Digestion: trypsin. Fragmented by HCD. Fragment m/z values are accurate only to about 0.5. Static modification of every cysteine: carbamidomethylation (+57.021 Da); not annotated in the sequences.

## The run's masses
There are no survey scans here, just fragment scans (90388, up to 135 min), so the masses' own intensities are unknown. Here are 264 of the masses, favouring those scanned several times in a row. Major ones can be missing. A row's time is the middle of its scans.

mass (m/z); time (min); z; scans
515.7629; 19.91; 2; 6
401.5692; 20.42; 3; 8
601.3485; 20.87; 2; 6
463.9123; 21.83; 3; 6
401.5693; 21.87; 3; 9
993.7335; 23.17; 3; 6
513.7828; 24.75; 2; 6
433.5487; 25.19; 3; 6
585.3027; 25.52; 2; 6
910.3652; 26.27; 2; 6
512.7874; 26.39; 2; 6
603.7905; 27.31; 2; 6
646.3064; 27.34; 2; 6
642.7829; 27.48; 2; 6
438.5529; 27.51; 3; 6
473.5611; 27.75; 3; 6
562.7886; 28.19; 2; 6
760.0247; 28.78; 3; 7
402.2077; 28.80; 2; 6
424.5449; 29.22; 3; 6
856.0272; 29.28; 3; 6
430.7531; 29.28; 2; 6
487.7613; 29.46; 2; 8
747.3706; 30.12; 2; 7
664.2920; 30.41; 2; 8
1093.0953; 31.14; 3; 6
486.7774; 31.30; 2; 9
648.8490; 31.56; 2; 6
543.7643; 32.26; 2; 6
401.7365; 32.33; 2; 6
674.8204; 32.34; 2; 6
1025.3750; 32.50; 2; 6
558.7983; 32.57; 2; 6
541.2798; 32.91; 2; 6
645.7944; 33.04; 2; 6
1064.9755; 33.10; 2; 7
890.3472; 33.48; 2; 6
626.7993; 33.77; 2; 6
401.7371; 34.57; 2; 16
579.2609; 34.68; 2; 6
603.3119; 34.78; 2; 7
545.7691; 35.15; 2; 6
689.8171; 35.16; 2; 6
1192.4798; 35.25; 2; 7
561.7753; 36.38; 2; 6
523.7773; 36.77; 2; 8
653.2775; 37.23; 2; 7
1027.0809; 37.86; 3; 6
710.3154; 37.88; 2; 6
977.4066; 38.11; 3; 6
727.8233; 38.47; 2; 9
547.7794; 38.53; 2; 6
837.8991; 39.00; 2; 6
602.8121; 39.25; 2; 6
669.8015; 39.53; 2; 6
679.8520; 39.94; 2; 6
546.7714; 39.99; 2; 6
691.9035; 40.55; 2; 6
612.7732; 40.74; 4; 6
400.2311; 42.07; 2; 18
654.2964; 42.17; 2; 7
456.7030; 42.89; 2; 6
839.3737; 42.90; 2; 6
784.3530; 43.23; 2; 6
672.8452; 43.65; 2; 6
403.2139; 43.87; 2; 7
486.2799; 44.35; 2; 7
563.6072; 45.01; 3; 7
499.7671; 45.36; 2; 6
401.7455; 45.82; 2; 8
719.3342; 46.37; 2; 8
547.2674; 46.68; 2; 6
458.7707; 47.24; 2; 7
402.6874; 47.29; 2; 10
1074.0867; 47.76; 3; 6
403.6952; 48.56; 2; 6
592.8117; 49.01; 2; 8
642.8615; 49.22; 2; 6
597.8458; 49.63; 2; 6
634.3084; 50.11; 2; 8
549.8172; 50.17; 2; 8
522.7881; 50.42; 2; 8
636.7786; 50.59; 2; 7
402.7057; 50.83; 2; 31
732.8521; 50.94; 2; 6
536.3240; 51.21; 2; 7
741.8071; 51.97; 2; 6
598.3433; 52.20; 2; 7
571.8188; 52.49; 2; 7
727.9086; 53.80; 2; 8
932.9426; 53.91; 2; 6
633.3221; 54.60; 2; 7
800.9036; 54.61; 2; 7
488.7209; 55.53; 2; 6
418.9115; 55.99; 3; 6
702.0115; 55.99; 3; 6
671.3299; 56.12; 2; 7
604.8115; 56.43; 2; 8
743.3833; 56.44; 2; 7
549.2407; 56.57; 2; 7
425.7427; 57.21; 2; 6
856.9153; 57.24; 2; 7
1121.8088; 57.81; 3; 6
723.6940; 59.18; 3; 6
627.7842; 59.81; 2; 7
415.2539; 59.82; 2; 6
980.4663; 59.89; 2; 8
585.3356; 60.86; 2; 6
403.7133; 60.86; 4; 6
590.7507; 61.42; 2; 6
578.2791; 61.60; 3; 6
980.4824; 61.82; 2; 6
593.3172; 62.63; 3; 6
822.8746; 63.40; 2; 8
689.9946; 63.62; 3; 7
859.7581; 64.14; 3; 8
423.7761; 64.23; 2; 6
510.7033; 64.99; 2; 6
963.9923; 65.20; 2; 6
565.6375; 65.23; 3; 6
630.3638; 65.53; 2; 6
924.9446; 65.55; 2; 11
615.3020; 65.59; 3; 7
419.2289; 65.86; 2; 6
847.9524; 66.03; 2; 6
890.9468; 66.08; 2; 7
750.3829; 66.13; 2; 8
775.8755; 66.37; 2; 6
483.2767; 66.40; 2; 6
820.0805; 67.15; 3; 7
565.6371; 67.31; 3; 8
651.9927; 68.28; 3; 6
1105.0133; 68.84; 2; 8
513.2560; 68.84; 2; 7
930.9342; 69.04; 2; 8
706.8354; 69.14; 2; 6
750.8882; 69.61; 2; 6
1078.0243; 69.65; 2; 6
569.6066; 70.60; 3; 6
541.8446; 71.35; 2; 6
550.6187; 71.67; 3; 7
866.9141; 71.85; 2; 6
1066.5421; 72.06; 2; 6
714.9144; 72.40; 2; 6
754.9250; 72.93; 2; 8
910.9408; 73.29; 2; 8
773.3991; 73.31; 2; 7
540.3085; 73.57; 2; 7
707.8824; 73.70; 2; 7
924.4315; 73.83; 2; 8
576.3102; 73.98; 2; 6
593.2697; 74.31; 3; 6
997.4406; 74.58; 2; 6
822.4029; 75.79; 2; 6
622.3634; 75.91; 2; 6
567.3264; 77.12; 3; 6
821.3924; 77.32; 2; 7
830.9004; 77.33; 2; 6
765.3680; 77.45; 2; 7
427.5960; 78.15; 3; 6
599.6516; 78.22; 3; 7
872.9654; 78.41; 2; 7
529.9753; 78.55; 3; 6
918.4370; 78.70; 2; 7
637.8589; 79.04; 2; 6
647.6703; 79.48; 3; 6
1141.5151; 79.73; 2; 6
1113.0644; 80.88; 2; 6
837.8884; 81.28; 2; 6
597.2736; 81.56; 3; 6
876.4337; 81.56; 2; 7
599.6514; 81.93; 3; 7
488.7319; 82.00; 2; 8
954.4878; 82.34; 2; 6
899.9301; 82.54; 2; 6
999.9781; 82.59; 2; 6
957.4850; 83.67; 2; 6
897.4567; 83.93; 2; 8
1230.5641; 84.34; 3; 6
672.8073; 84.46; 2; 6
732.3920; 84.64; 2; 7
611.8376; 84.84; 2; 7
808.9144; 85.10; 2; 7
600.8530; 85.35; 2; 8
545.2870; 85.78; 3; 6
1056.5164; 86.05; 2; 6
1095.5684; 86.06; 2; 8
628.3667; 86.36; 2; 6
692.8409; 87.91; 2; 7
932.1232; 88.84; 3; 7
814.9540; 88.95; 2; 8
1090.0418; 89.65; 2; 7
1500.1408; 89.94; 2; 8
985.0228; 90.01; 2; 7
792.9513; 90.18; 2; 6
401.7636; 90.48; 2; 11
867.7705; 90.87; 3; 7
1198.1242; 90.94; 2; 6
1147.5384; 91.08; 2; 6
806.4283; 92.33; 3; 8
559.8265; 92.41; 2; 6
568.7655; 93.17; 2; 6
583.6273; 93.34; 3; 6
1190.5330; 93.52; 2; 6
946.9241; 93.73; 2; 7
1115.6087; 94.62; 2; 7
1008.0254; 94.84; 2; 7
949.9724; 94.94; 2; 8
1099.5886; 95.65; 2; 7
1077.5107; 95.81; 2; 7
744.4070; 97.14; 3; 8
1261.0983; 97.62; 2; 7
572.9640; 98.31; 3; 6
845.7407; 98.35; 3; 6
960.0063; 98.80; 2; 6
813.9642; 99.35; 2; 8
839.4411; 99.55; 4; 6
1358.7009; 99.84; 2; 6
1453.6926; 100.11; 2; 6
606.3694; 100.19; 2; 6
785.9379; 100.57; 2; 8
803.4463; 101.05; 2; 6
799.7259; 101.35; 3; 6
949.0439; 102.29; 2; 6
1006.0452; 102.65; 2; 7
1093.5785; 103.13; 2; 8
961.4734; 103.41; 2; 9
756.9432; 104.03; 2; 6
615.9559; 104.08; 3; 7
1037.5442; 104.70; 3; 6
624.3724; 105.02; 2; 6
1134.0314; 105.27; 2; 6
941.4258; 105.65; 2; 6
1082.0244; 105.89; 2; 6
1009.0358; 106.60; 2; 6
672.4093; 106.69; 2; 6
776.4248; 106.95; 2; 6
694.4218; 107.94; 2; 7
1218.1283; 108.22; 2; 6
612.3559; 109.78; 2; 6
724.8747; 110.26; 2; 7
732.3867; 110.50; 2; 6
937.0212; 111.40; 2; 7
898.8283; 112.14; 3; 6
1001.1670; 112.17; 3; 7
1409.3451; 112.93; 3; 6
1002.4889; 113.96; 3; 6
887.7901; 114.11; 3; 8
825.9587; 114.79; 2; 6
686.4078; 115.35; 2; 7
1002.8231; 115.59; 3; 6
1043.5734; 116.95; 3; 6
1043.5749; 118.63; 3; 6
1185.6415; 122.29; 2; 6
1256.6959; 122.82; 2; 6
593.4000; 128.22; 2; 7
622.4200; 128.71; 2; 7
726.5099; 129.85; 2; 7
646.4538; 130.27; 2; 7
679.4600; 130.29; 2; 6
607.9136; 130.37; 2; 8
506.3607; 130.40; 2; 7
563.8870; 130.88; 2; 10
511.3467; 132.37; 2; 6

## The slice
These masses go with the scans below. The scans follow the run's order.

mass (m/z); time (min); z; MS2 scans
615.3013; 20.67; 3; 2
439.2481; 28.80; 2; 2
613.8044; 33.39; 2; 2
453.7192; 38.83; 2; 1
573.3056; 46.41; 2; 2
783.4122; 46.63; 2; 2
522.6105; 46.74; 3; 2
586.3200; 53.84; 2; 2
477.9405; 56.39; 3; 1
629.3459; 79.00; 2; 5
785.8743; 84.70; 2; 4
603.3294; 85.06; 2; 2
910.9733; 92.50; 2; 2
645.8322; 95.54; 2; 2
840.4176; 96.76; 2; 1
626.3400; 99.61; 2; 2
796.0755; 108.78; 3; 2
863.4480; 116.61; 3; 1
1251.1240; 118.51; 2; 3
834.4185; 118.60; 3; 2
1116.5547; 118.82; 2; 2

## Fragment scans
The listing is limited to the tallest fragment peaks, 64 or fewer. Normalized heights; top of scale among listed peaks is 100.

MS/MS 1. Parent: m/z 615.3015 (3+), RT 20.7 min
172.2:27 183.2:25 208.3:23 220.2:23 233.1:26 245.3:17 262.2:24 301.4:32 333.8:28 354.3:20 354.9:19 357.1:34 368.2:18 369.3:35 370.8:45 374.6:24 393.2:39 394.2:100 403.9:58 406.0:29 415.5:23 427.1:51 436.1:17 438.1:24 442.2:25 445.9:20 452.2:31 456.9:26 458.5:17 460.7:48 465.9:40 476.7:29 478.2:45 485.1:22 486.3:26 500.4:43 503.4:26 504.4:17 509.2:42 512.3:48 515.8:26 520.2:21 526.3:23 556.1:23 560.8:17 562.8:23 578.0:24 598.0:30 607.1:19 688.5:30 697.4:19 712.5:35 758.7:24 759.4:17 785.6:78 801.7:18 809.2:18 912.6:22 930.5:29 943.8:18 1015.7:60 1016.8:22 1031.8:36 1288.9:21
Labelled peaks: y4 503.4, y6 +QG 688.5, y7 +P 785.6, y9 +TE 1015.7, y14(2+) 759.4, b4 442.2, b7 +TQS 758.7, b8(2+) +A 415.5, b9 +T 930.5, b9(2+) 465.9, y4-NH3 486.3, b5-NH3 526.3, b9-H2O 912.6, b9-H2O(2+) 456.9, y9 13C 1016.8
Peptide: VRADTQSATEPQGEQAR (near certain, 99%)

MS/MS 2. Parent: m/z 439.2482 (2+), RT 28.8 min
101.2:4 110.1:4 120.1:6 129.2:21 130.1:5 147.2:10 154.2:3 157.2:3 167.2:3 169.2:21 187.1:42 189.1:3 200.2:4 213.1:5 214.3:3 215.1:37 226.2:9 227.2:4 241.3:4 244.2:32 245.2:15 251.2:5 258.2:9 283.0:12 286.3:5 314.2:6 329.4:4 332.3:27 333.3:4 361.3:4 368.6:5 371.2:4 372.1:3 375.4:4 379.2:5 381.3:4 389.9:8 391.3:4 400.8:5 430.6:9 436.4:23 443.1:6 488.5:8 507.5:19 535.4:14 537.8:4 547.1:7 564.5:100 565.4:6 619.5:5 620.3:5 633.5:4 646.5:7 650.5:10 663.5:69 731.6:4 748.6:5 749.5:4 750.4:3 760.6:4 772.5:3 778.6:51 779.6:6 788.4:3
Labelled peaks: y1 +K 147.2, y4 +GFR 507.5, y5 +G 564.5, y5(2+) 283.0, y6 +V 663.5, y6(2+) 332.3, y7 +D 778.6, y7(2+) 389.9, b2 +VD 215.1, b3 +V 314.2, b4 +G 371.2, b7 +GFR 731.6, y1-H2O 129.2, y6-NH3 646.5, y7-H2O 760.6, a2 187.1, precursor-H2O(2+) 430.6, imm F 120.1, y5 13C 565.4, y7 13C 779.6
Peptide: VDVGGFRK (near certain, 99%)

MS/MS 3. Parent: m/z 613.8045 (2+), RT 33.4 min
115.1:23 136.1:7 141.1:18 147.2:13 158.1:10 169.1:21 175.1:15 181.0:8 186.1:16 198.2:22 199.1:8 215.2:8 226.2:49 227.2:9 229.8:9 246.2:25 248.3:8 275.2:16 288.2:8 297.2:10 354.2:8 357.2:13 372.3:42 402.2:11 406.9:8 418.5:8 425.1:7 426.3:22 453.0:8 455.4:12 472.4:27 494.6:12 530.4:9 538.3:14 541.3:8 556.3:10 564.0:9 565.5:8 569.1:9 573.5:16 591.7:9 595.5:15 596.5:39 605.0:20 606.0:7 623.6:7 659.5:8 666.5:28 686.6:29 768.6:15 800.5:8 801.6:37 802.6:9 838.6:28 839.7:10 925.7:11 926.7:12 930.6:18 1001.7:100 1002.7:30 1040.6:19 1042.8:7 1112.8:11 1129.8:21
Labelled peaks: y1 +R 175.1, y2 +A 246.2, y4 +PE 472.4, y5 +T 573.5, y6 +I 686.6, y7 +D 801.6, y8 +E 930.6, y9 +A 1001.7, y10 +Q 1129.8, y10(2+) 565.5, b2 +PQ 226.2, b3 +A 297.2, b4 +E 426.3, b5 +D 541.3, y4-NH3 455.4, a2 198.2, precursor-H2O(2+) 605.0, y7 13C 802.6, y9 13C 1002.7
Peptide: PQAEDITPEAR (near certain, 99%)

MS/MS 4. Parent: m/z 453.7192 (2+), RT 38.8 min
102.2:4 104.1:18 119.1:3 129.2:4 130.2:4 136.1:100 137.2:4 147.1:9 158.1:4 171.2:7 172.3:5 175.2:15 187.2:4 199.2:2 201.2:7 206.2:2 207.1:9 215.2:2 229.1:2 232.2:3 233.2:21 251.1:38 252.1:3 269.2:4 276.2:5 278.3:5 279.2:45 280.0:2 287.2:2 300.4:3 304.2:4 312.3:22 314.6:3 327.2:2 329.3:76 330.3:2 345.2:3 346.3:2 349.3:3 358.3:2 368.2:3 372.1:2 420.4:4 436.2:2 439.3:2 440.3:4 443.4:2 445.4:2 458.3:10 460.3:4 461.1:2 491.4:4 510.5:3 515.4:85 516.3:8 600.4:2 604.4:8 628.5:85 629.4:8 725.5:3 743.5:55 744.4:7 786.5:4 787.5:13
Labelled peaks: y1 +R 175.2, y2 +G 232.2, y3 +P 329.3, y4 +E 458.3, y5 +G 515.4, y6 +L 628.5, y7 +D 743.5, b2 +YD 279.2, y2-NH3 215.2, y3-NH3 312.3, y4-H2O 440.3, y7-H2O 725.5, a2 251.1, y5 13C 516.3, y6 13C 629.4, y7 13C 744.4
Peptide: YDLGEPGR (near certain, 99%)

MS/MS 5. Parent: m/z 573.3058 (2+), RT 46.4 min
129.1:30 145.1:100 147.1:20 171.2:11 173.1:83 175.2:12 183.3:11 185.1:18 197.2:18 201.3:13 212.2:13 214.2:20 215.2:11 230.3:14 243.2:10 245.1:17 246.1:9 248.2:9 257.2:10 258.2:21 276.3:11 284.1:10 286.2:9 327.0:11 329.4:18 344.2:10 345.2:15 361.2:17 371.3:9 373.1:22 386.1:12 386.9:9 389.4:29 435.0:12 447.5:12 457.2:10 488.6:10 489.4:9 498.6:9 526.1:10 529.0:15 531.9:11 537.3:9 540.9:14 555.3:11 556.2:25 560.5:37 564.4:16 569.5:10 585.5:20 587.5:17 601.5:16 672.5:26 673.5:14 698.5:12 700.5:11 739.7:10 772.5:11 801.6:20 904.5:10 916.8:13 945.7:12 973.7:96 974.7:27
Labelled peaks: y1 +K 147.1, y2 +E 276.3, y3 +I 389.4, y4 +V 488.6, y5 +L 601.5, y6 +A 672.5, y7 +E 801.6, y8 +D 916.8, y9 +G 973.7, b2 +TA 173.1, b3 +G 230.3, b4 +D 345.2, y1-H2O 129.1, y2-H2O 258.2, y3-H2O 371.3, b3-H2O 212.2, a2 145.1, precursor-H2O(2+) 564.4, y6 13C 673.5, y9 13C 974.7
Peptide: TAGDEALVIEK (near certain, 99%)

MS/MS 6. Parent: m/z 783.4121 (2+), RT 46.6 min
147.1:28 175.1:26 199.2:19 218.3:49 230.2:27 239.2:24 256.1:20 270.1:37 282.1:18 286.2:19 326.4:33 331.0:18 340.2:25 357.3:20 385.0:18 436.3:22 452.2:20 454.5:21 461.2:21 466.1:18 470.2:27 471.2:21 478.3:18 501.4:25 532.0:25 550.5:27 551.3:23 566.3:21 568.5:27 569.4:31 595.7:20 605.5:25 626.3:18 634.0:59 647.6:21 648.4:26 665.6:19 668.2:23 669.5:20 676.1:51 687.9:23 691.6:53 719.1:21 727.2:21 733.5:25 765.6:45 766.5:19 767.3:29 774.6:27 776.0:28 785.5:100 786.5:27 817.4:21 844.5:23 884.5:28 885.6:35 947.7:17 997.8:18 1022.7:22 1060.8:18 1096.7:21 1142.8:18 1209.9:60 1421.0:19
Labelled peaks: y1 +K 147.1, y2 +A 218.3, y6 648.4, y7 +H 785.5, y8 +V 884.5, y9 +I 997.8, y11 +PD 1209.9, y11(2+) 605.5, y12(2+) +G 634.0, y13(2+) +D 691.6, y14(2+) +A 727.2, b4 357.3, b6 +PD 569.4, b5-H2O 436.3, precursor-H2O(2+) 774.6, y7 13C 786.5
Peptide: LADGPDIVHTETVAK (near certain, 99%)

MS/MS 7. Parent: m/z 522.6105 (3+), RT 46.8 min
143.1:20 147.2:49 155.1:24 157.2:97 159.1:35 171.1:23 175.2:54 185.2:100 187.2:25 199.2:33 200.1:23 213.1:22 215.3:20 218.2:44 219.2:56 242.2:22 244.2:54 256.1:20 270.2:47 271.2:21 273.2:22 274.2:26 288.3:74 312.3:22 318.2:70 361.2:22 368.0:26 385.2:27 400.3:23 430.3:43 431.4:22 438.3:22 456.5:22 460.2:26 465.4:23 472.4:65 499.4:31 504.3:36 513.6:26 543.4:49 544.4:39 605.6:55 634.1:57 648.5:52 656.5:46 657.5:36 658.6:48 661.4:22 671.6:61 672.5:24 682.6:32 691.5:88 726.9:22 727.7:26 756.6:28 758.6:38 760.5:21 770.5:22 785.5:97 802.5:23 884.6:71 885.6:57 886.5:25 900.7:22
The same neutral mass as scan 6, at another charge and at about the same time. Shared peaks include scan 6's y2, y6, y7, y8, y11(2+), y12(2+), y13(2+) and y14(2+).
Labelled peaks: y1 +K 147.2, y2 +A 218.2, y6 648.5, y7 +H 785.5, y8 +V 884.6, y9(2+) +I 499.4, y11(2+) +PD 605.6, y12(2+) +G 634.1, y13(2+) +D 691.5, y14(2+) +A 726.9, b2 +LA 185.2, y4-H2O 400.3, a2 157.2
Peptide: LADGPDIVHTETVAK (near certain, 99%)

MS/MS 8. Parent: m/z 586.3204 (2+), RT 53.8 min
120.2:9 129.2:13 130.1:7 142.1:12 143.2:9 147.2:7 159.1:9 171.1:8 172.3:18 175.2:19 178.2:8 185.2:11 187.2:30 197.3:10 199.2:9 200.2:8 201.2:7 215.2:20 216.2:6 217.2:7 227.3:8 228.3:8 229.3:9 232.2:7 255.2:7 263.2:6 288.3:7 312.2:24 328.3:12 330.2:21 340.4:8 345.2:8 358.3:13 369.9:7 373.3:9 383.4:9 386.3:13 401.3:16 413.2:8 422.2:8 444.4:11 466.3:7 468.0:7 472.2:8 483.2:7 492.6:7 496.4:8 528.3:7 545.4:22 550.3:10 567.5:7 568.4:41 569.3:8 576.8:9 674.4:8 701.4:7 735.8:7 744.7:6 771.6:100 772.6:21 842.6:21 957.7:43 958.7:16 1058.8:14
Labelled peaks: y1 +R 175.2, y2 +G 232.2, y3 +L 345.2, y4 +V 444.4, y5 +T 545.4, y6 +E 674.4, y7 +P 771.6, y7(2+) 386.3, y8 +A 842.6, y8(2+) 422.2, y9 +D 957.7, y10 +T 1058.8, b2 +LT 215.2, b3 +D 330.2, b4 +A 401.3, y3-NH3 328.3, y5-NH3 528.3, b2-H2O 197.3, b3-H2O 312.2, b4-H2O 383.4, a2 187.2, a4 373.3, y7 13C 772.6, y9 13C 958.7
Peptide: LTDAPETVLGR (near certain, 99%)

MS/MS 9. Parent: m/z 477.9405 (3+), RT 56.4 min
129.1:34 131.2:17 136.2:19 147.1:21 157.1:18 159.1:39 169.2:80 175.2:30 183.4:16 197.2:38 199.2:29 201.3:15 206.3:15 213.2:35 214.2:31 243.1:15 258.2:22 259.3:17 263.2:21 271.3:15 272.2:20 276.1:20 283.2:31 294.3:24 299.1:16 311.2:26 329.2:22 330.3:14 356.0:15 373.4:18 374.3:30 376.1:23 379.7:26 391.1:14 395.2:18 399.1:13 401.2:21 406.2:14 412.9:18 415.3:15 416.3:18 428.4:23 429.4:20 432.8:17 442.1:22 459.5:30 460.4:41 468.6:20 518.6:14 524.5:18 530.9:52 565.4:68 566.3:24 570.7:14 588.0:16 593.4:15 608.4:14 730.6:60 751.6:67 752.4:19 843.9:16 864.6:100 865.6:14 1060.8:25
Labelled peaks: y1 +R 175.2, y2 +P 272.2, y3 +G 329.2, y4 +V 428.4, y5 +H 565.4, y7 +SV 751.6, y8 +L 864.6, y8(2+) 432.8, y10 +PV 1060.8, y10(2+) 530.9, y11(2+) +N 588.0, b2 +TG 159.1, b3 +V 258.2, y3-H2O 311.2, a2 131.2, y5 13C 566.3, y7 13C 752.4, y8 13C 865.6
Peptide: TGVNPVLSVHVGPR (near certain, 99%)

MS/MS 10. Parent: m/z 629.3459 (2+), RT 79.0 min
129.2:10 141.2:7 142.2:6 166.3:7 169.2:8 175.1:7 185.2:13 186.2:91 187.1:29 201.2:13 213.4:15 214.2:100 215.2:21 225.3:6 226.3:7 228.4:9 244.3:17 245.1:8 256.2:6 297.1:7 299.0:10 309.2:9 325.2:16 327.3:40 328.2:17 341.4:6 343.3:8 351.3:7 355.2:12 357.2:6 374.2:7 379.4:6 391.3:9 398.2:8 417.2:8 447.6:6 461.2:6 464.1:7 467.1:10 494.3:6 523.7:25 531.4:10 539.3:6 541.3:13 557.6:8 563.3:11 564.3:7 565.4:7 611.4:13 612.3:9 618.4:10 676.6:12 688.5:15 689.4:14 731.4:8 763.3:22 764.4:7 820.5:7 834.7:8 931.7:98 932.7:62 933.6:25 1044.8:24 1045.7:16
Labelled peaks: y2 +PK 244.3, y3 +F 391.3, y5 +GD 563.3, y6 +L 676.6, y7 +S 763.3, y8 +A 834.7, y9 +P 931.7, y10 +I 1044.8, b2 +NV 214.2, b3 +I 327.3, y1-H2O 129.2, y2-H2O 226.3, y3-NH3 374.2, b3-H2O 309.2, a2 186.2, y7 13C 764.4, y9 13C 932.7, y10 13C 1045.7
Peptide: NVIPASLGDFPK (near certain, 99%)

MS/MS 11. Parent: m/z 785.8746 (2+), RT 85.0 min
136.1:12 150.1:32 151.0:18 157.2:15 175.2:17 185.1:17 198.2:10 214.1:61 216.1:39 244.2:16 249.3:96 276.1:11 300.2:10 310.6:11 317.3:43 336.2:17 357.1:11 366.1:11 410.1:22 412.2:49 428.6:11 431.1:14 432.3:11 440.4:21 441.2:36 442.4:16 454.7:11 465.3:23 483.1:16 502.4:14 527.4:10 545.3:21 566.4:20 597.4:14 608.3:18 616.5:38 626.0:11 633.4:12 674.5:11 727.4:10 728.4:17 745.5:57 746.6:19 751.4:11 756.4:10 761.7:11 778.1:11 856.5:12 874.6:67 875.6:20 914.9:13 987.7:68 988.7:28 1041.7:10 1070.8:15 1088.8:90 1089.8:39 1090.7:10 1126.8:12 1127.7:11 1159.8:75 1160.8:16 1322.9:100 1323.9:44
Labelled peaks: y1 +R 175.2, y3 +AA 317.3, y5 +ID 545.3, y6 +A 616.5, y7 +E 745.5, y8 +E 874.6, y9 +L 987.7, y10 +T 1088.8, y11 +A 1159.8, y12 +Y 1322.9, b2 +TM[Oxidation] 249.3, b3 +Y 412.2, y1-H2O 157.2, y3-NH3 300.2, y5-H2O 527.4, y7-NH3 728.4, y8-H2O 856.5, y10-H2O 1070.8, b4-H2O 465.3, b5-H2O 566.4, imm Y 136.1, y7 13C 746.6, y8 13C 875.6, y9 13C 988.7, y10 13C 1089.8, y11 13C 1160.8, y12 13C 1323.9
Peptide: TM[Oxidation]YATLEEAIDAAR (near certain, 99%)

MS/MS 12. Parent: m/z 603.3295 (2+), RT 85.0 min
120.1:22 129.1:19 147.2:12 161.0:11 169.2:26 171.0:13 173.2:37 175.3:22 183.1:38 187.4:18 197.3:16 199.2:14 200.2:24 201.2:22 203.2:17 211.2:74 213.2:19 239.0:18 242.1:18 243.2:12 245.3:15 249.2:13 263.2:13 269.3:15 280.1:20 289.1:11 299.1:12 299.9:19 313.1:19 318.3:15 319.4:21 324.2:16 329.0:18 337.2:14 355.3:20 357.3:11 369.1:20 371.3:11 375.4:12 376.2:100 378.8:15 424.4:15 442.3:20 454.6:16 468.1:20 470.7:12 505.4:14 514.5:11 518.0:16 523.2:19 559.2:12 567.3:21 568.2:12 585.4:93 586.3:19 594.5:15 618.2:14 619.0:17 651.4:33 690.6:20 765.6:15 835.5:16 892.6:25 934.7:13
Labelled peaks: y1 +K 147.2, y5 523.2, y7 +GA 651.4, y9 +AI 835.5, y10 +G 892.6, b2 +SL 201.2, b4 +IG 371.3, b5 +A 442.3, y5-H2O 505.4, b2-H2O 183.1, b5-H2O 424.4, a2 173.2, imm F 120.1
Peptide: SLIGAIGAGFDGK (near certain, 99%)

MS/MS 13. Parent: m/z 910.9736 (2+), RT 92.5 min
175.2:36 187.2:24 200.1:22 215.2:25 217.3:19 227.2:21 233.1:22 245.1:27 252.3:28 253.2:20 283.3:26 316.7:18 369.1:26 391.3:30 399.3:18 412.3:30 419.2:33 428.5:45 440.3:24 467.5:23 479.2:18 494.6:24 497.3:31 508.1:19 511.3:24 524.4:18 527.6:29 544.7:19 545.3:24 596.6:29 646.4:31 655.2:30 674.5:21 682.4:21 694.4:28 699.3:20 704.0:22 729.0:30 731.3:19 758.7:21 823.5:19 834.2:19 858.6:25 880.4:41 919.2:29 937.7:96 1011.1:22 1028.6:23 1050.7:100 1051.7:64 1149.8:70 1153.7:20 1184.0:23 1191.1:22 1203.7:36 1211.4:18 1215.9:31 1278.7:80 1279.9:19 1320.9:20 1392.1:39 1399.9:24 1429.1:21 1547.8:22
Labelled peaks: y1 +R 175.2, y6 823.5, y7 +G 880.4, y8 +G 937.7, y9 +I 1050.7, y10 +V 1149.8, y11 +E 1278.7, y12 +I 1392.1, b2 +LT 215.2, b5-H2O 412.3, a2 187.2, y9 13C 1051.7
Peptide: LTTGGIEVIGGYLDQER (near certain, 98%)

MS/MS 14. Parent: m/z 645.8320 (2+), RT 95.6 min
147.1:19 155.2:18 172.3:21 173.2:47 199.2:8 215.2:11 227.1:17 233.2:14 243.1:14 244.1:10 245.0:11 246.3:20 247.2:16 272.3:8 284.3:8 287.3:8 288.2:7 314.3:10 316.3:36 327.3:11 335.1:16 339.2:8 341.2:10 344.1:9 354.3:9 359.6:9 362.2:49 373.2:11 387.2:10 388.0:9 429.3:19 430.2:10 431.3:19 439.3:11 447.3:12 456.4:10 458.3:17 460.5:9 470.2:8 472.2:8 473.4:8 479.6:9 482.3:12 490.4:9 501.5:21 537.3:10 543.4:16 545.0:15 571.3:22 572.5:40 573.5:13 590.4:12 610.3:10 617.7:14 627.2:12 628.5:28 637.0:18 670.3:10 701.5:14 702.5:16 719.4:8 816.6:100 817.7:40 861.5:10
Labelled peaks: y1 +K 147.1, y2 +V 246.3, y5 +AAL 501.5, y6 +A 572.5, y7 +E 701.5, y8 +D 816.6, b3 +[Gln->pyro-Glu]-QYS 362.2, b6 +IDE 719.4, b8 +AA 861.5, b4-NH3 458.3, a4 447.3, b5 or y11(2+) 590.4, precursor-H2O(2+) 637.0, y6 13C 573.5, y8 13C 817.7
Peptide: [Gln->pyro-Glu]-QYSIDEAAALVK (near certain, 99%)

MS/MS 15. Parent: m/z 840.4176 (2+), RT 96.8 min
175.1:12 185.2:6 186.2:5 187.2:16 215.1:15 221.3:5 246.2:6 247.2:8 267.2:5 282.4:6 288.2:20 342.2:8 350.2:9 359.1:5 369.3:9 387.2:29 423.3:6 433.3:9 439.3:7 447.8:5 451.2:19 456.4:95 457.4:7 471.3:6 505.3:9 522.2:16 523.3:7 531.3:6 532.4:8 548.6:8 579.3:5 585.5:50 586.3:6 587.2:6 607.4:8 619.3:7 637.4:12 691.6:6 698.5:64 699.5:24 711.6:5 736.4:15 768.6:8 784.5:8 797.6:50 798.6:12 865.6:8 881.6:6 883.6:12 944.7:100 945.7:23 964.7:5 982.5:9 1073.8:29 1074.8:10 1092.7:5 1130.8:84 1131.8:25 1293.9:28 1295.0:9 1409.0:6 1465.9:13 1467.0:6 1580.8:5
Labelled peaks: y1 +R 175.1, y2 +A 246.2, y4 +PL 456.4, y5 +E 585.5, y6 +L 698.5, y7 +V 797.6, y8 +F 944.7, y9 +E 1073.8, y10 +G 1130.8, y11 +Y 1293.9, y12 +D 1409.0, y13 +G 1465.9, y14 +D 1580.8, b2 +VD 215.1, b4 +GD 387.2, b6 +YG 607.4, b7 +E 736.4, b8 +F 883.6, b9 +V 982.5, y3-NH3 342.2, y4-NH3 439.3, b4-H2O 369.3, b5-H2O 532.4, b8-H2O 865.6, b9-H2O 964.7, a2 187.2, a5 522.2, a6 579.3, y4 13C 457.4, y5 13C 586.3, y6 13C 699.5, y7 13C 798.6, y8 13C 945.7, y9 13C 1074.8, y10 13C 1131.8, y11 13C 1295.0, y13 13C 1467.0
Peptide: VDGDYGEFVLEPLAR (near certain, 99%)

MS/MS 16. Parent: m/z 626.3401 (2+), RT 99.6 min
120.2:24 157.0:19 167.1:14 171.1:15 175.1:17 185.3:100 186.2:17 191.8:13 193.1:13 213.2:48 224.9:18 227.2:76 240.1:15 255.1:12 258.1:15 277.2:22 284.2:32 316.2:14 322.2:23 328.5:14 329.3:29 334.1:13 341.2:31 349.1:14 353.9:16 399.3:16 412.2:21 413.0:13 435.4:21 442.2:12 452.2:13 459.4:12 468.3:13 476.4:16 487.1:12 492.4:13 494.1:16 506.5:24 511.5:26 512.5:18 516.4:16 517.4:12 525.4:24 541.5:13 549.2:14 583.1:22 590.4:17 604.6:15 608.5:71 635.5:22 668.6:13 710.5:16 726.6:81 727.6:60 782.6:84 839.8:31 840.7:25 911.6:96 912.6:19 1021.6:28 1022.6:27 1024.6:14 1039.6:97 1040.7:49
Labelled peaks: y1 +R 175.1, y2 +F 322.2, y3 +L 435.4, y4 +A 506.5, y5 +E 635.5, y6 +F 782.6, y7 +E 911.6, y8 +Q 1039.6, b2 +VI 213.2, b3 +Q 341.2, y8-H2O 1021.6, a2 185.3, imm F 120.2, y8 13C 1040.7
Peptide: VIQEFEALFR (near certain, 99%)

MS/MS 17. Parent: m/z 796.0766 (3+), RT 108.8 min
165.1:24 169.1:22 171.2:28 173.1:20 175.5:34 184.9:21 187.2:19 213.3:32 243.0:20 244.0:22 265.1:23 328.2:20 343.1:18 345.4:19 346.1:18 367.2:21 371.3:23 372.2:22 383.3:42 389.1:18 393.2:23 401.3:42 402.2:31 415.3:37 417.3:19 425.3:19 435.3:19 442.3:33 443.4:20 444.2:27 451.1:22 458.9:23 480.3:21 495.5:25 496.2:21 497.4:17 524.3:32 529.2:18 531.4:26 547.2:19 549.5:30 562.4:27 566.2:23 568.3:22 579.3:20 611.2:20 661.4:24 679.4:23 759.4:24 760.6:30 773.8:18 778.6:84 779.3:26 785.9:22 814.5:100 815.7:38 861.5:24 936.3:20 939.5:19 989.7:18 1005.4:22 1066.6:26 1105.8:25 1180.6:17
Labelled peaks: y1 +R 175.5, y3 +TL 389.1, y5 +AA 531.4, y8 +PAD 814.5, y11(2+) +LET 579.3, b2 +EN 244.0, b5 +GVE 529.2, b10 1066.6, y3-H2O 371.3, b4-NH3 383.3, y8 13C 815.7
Peptide: ENGVEPEVVLYLETPADAATLR (very likely, 90%)

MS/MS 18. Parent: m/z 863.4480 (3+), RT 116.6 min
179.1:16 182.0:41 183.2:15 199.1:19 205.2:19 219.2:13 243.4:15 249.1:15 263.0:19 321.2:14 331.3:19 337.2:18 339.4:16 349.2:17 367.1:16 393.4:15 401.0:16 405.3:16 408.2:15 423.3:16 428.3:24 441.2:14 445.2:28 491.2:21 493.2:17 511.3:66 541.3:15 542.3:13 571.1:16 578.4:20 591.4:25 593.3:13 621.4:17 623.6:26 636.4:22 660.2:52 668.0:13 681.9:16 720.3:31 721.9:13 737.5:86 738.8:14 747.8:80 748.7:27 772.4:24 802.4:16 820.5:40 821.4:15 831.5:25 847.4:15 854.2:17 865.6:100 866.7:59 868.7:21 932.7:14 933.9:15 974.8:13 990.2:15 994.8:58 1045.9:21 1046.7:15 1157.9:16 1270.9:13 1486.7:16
Labelled peaks: y4 445.2, y8 847.4, y13(2+) 660.2, y4-NH3 428.3, b4-H2O 367.1
Peptide: LGVDPLTCVALEDSVNGMIASKAAR isolated at M+1 (long shot, 25%)

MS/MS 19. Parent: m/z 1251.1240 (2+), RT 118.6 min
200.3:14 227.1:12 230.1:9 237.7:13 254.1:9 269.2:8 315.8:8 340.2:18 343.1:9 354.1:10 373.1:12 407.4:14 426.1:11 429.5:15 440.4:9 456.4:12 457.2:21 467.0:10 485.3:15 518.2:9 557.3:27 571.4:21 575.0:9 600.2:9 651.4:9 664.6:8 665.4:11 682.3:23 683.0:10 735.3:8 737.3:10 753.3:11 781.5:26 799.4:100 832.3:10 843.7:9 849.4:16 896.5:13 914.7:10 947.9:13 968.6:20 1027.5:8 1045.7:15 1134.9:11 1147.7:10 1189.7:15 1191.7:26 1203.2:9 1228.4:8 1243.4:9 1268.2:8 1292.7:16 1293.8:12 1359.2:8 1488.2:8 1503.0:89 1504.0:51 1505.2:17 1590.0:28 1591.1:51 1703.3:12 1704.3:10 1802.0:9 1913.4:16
Labelled peaks: y3 +FLK 407.4, y10 1191.7, y11 +T 1292.7, y13 +PL 1503.0, y14 +S 1590.0, y16 +VL 1802.0, b4 457.2, b7 +DQV 799.4, b4-NH3 440.4, b7-H2O 781.5, y11 13C 1293.8, y13 13C 1504.0
Peptide: [Acetyl]-TQGQDQVLSPLTTPDEVDQFLK (very likely, 90%)

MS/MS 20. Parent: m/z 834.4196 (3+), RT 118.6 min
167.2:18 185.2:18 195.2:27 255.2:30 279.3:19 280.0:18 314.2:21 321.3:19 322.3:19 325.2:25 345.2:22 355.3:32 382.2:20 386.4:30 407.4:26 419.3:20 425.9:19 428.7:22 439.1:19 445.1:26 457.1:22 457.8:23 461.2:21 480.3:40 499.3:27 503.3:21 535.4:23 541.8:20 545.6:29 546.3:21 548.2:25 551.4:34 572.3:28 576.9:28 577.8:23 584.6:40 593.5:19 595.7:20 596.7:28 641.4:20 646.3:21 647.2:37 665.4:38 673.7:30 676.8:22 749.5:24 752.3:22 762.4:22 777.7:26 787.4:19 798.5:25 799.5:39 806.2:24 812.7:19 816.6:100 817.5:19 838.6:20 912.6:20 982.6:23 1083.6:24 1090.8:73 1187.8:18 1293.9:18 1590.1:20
Labelled peaks: y3 +FLK 407.4, y4 +Q 535.4, y6 +VD 749.5, y9 +PDE 1090.8, y11(2+) +TT 647.2, y13(2+) +PL 752.3, b5 572.3, b7 +QV 799.5, b8 +L 912.6, b15(2+) 812.7, b2-NH3 255.2, b9-NH3 982.6, b4 or b8(2+) 457.1, y10(2+) or b11-H2O(2+) 596.7
Peptide: [Acetyl]-TQGQDQVLSPLTTPDEVDQFLK (near certain, 99%)

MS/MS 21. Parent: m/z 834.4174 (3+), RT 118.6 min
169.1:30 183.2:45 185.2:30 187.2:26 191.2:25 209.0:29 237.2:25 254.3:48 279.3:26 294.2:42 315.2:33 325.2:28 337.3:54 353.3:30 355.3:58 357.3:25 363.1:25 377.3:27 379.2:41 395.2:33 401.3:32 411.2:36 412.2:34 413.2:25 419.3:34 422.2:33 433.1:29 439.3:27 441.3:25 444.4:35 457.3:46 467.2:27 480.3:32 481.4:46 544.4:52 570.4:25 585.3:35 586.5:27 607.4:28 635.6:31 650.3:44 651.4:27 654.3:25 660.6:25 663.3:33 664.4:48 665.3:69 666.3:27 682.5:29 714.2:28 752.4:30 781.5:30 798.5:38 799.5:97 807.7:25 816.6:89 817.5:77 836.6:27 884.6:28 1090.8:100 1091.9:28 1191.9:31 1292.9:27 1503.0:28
The same neutral mass as scan 19, at another charge and at about the same time. The peaks in common include scan 19's b4, b7, y10, y11 and y13.
Labelled peaks: y5 650.3, y9 1090.8, y10 +T 1191.9, y11 +T 1292.9, y13 +PL 1503.0, b4 457.3, b7 +DQV 799.5, b2-H2O 254.3, b4-H2O 439.3, b6-H2O 682.5, b7-H2O 781.5, a8 884.6, y9 13C 1091.9
Peptide: [Acetyl]-TQGQDQVLSPLTTPDEVDQFLK (very likely, 90%)

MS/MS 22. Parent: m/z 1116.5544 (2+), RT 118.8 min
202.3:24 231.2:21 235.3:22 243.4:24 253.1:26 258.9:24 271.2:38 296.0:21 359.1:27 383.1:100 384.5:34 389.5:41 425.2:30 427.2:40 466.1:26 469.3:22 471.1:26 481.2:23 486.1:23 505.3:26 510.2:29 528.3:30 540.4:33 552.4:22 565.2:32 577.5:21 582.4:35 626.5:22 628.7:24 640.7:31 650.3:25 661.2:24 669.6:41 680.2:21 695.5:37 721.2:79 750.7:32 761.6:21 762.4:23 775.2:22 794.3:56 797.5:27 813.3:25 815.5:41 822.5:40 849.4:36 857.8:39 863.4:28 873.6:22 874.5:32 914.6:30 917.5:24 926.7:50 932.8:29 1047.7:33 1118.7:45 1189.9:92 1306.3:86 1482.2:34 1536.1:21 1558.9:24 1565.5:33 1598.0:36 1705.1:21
Labelled peaks: y3 +ALR 359.1, y8 932.8, y9 +D 1047.7, y10 +A 1118.7, y11 +A 1189.9, y16 1705.1, b2 +[Formyl]-EL 271.2, b4 +VG 427.2, b5 +T 528.3, b8 +DAT 815.5, y8-H2O 914.6, b2-H2O 253.1, b5-H2O 510.2, b8-H2O 797.5, a2 243.4
Peptide: [Formyl]-ELVGTDATEVAADFPTVEALR (long shot, 35%)

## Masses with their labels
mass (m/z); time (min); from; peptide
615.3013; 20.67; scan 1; VRADTQSATEPQGEQAR
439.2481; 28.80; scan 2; VDVGGFRK
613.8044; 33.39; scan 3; PQAEDITPEAR
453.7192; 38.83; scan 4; YDLGEPGR
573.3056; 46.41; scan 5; TAGDEALVIEK
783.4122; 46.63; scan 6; LADGPDIVHTETVAK
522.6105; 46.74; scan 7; LADGPDIVHTETVAK
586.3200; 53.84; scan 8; LTDAPETVLGR
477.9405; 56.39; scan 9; TGVNPVLSVHVGPR
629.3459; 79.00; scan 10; NVIPASLGDFPK
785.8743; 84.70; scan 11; TM[Oxidation]YATLEEAIDAAR
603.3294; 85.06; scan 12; SLIGAIGAGFDGK
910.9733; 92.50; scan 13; LTTGGIEVIGGYLDQER
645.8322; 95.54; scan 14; [Gln->pyro-Glu]-QYSIDEAAALVK
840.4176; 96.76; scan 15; VDGDYGEFVLEPLAR
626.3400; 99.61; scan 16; VIQEFEALFR
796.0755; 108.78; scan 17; ENGVEPEVVLYLETPADAATLR
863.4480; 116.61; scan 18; LGVDPLTCVALEDSVNGMIASKAAR isolated at M+1 (only a guess)
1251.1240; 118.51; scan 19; [Acetyl]-TQGQDQVLSPLTTPDEVDQFLK
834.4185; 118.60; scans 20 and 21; [Acetyl]-TQGQDQVLSPLTTPDEVDQFLK
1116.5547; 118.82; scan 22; [Formyl]-ELVGTDATEVAADFPTVEALR (only a guess)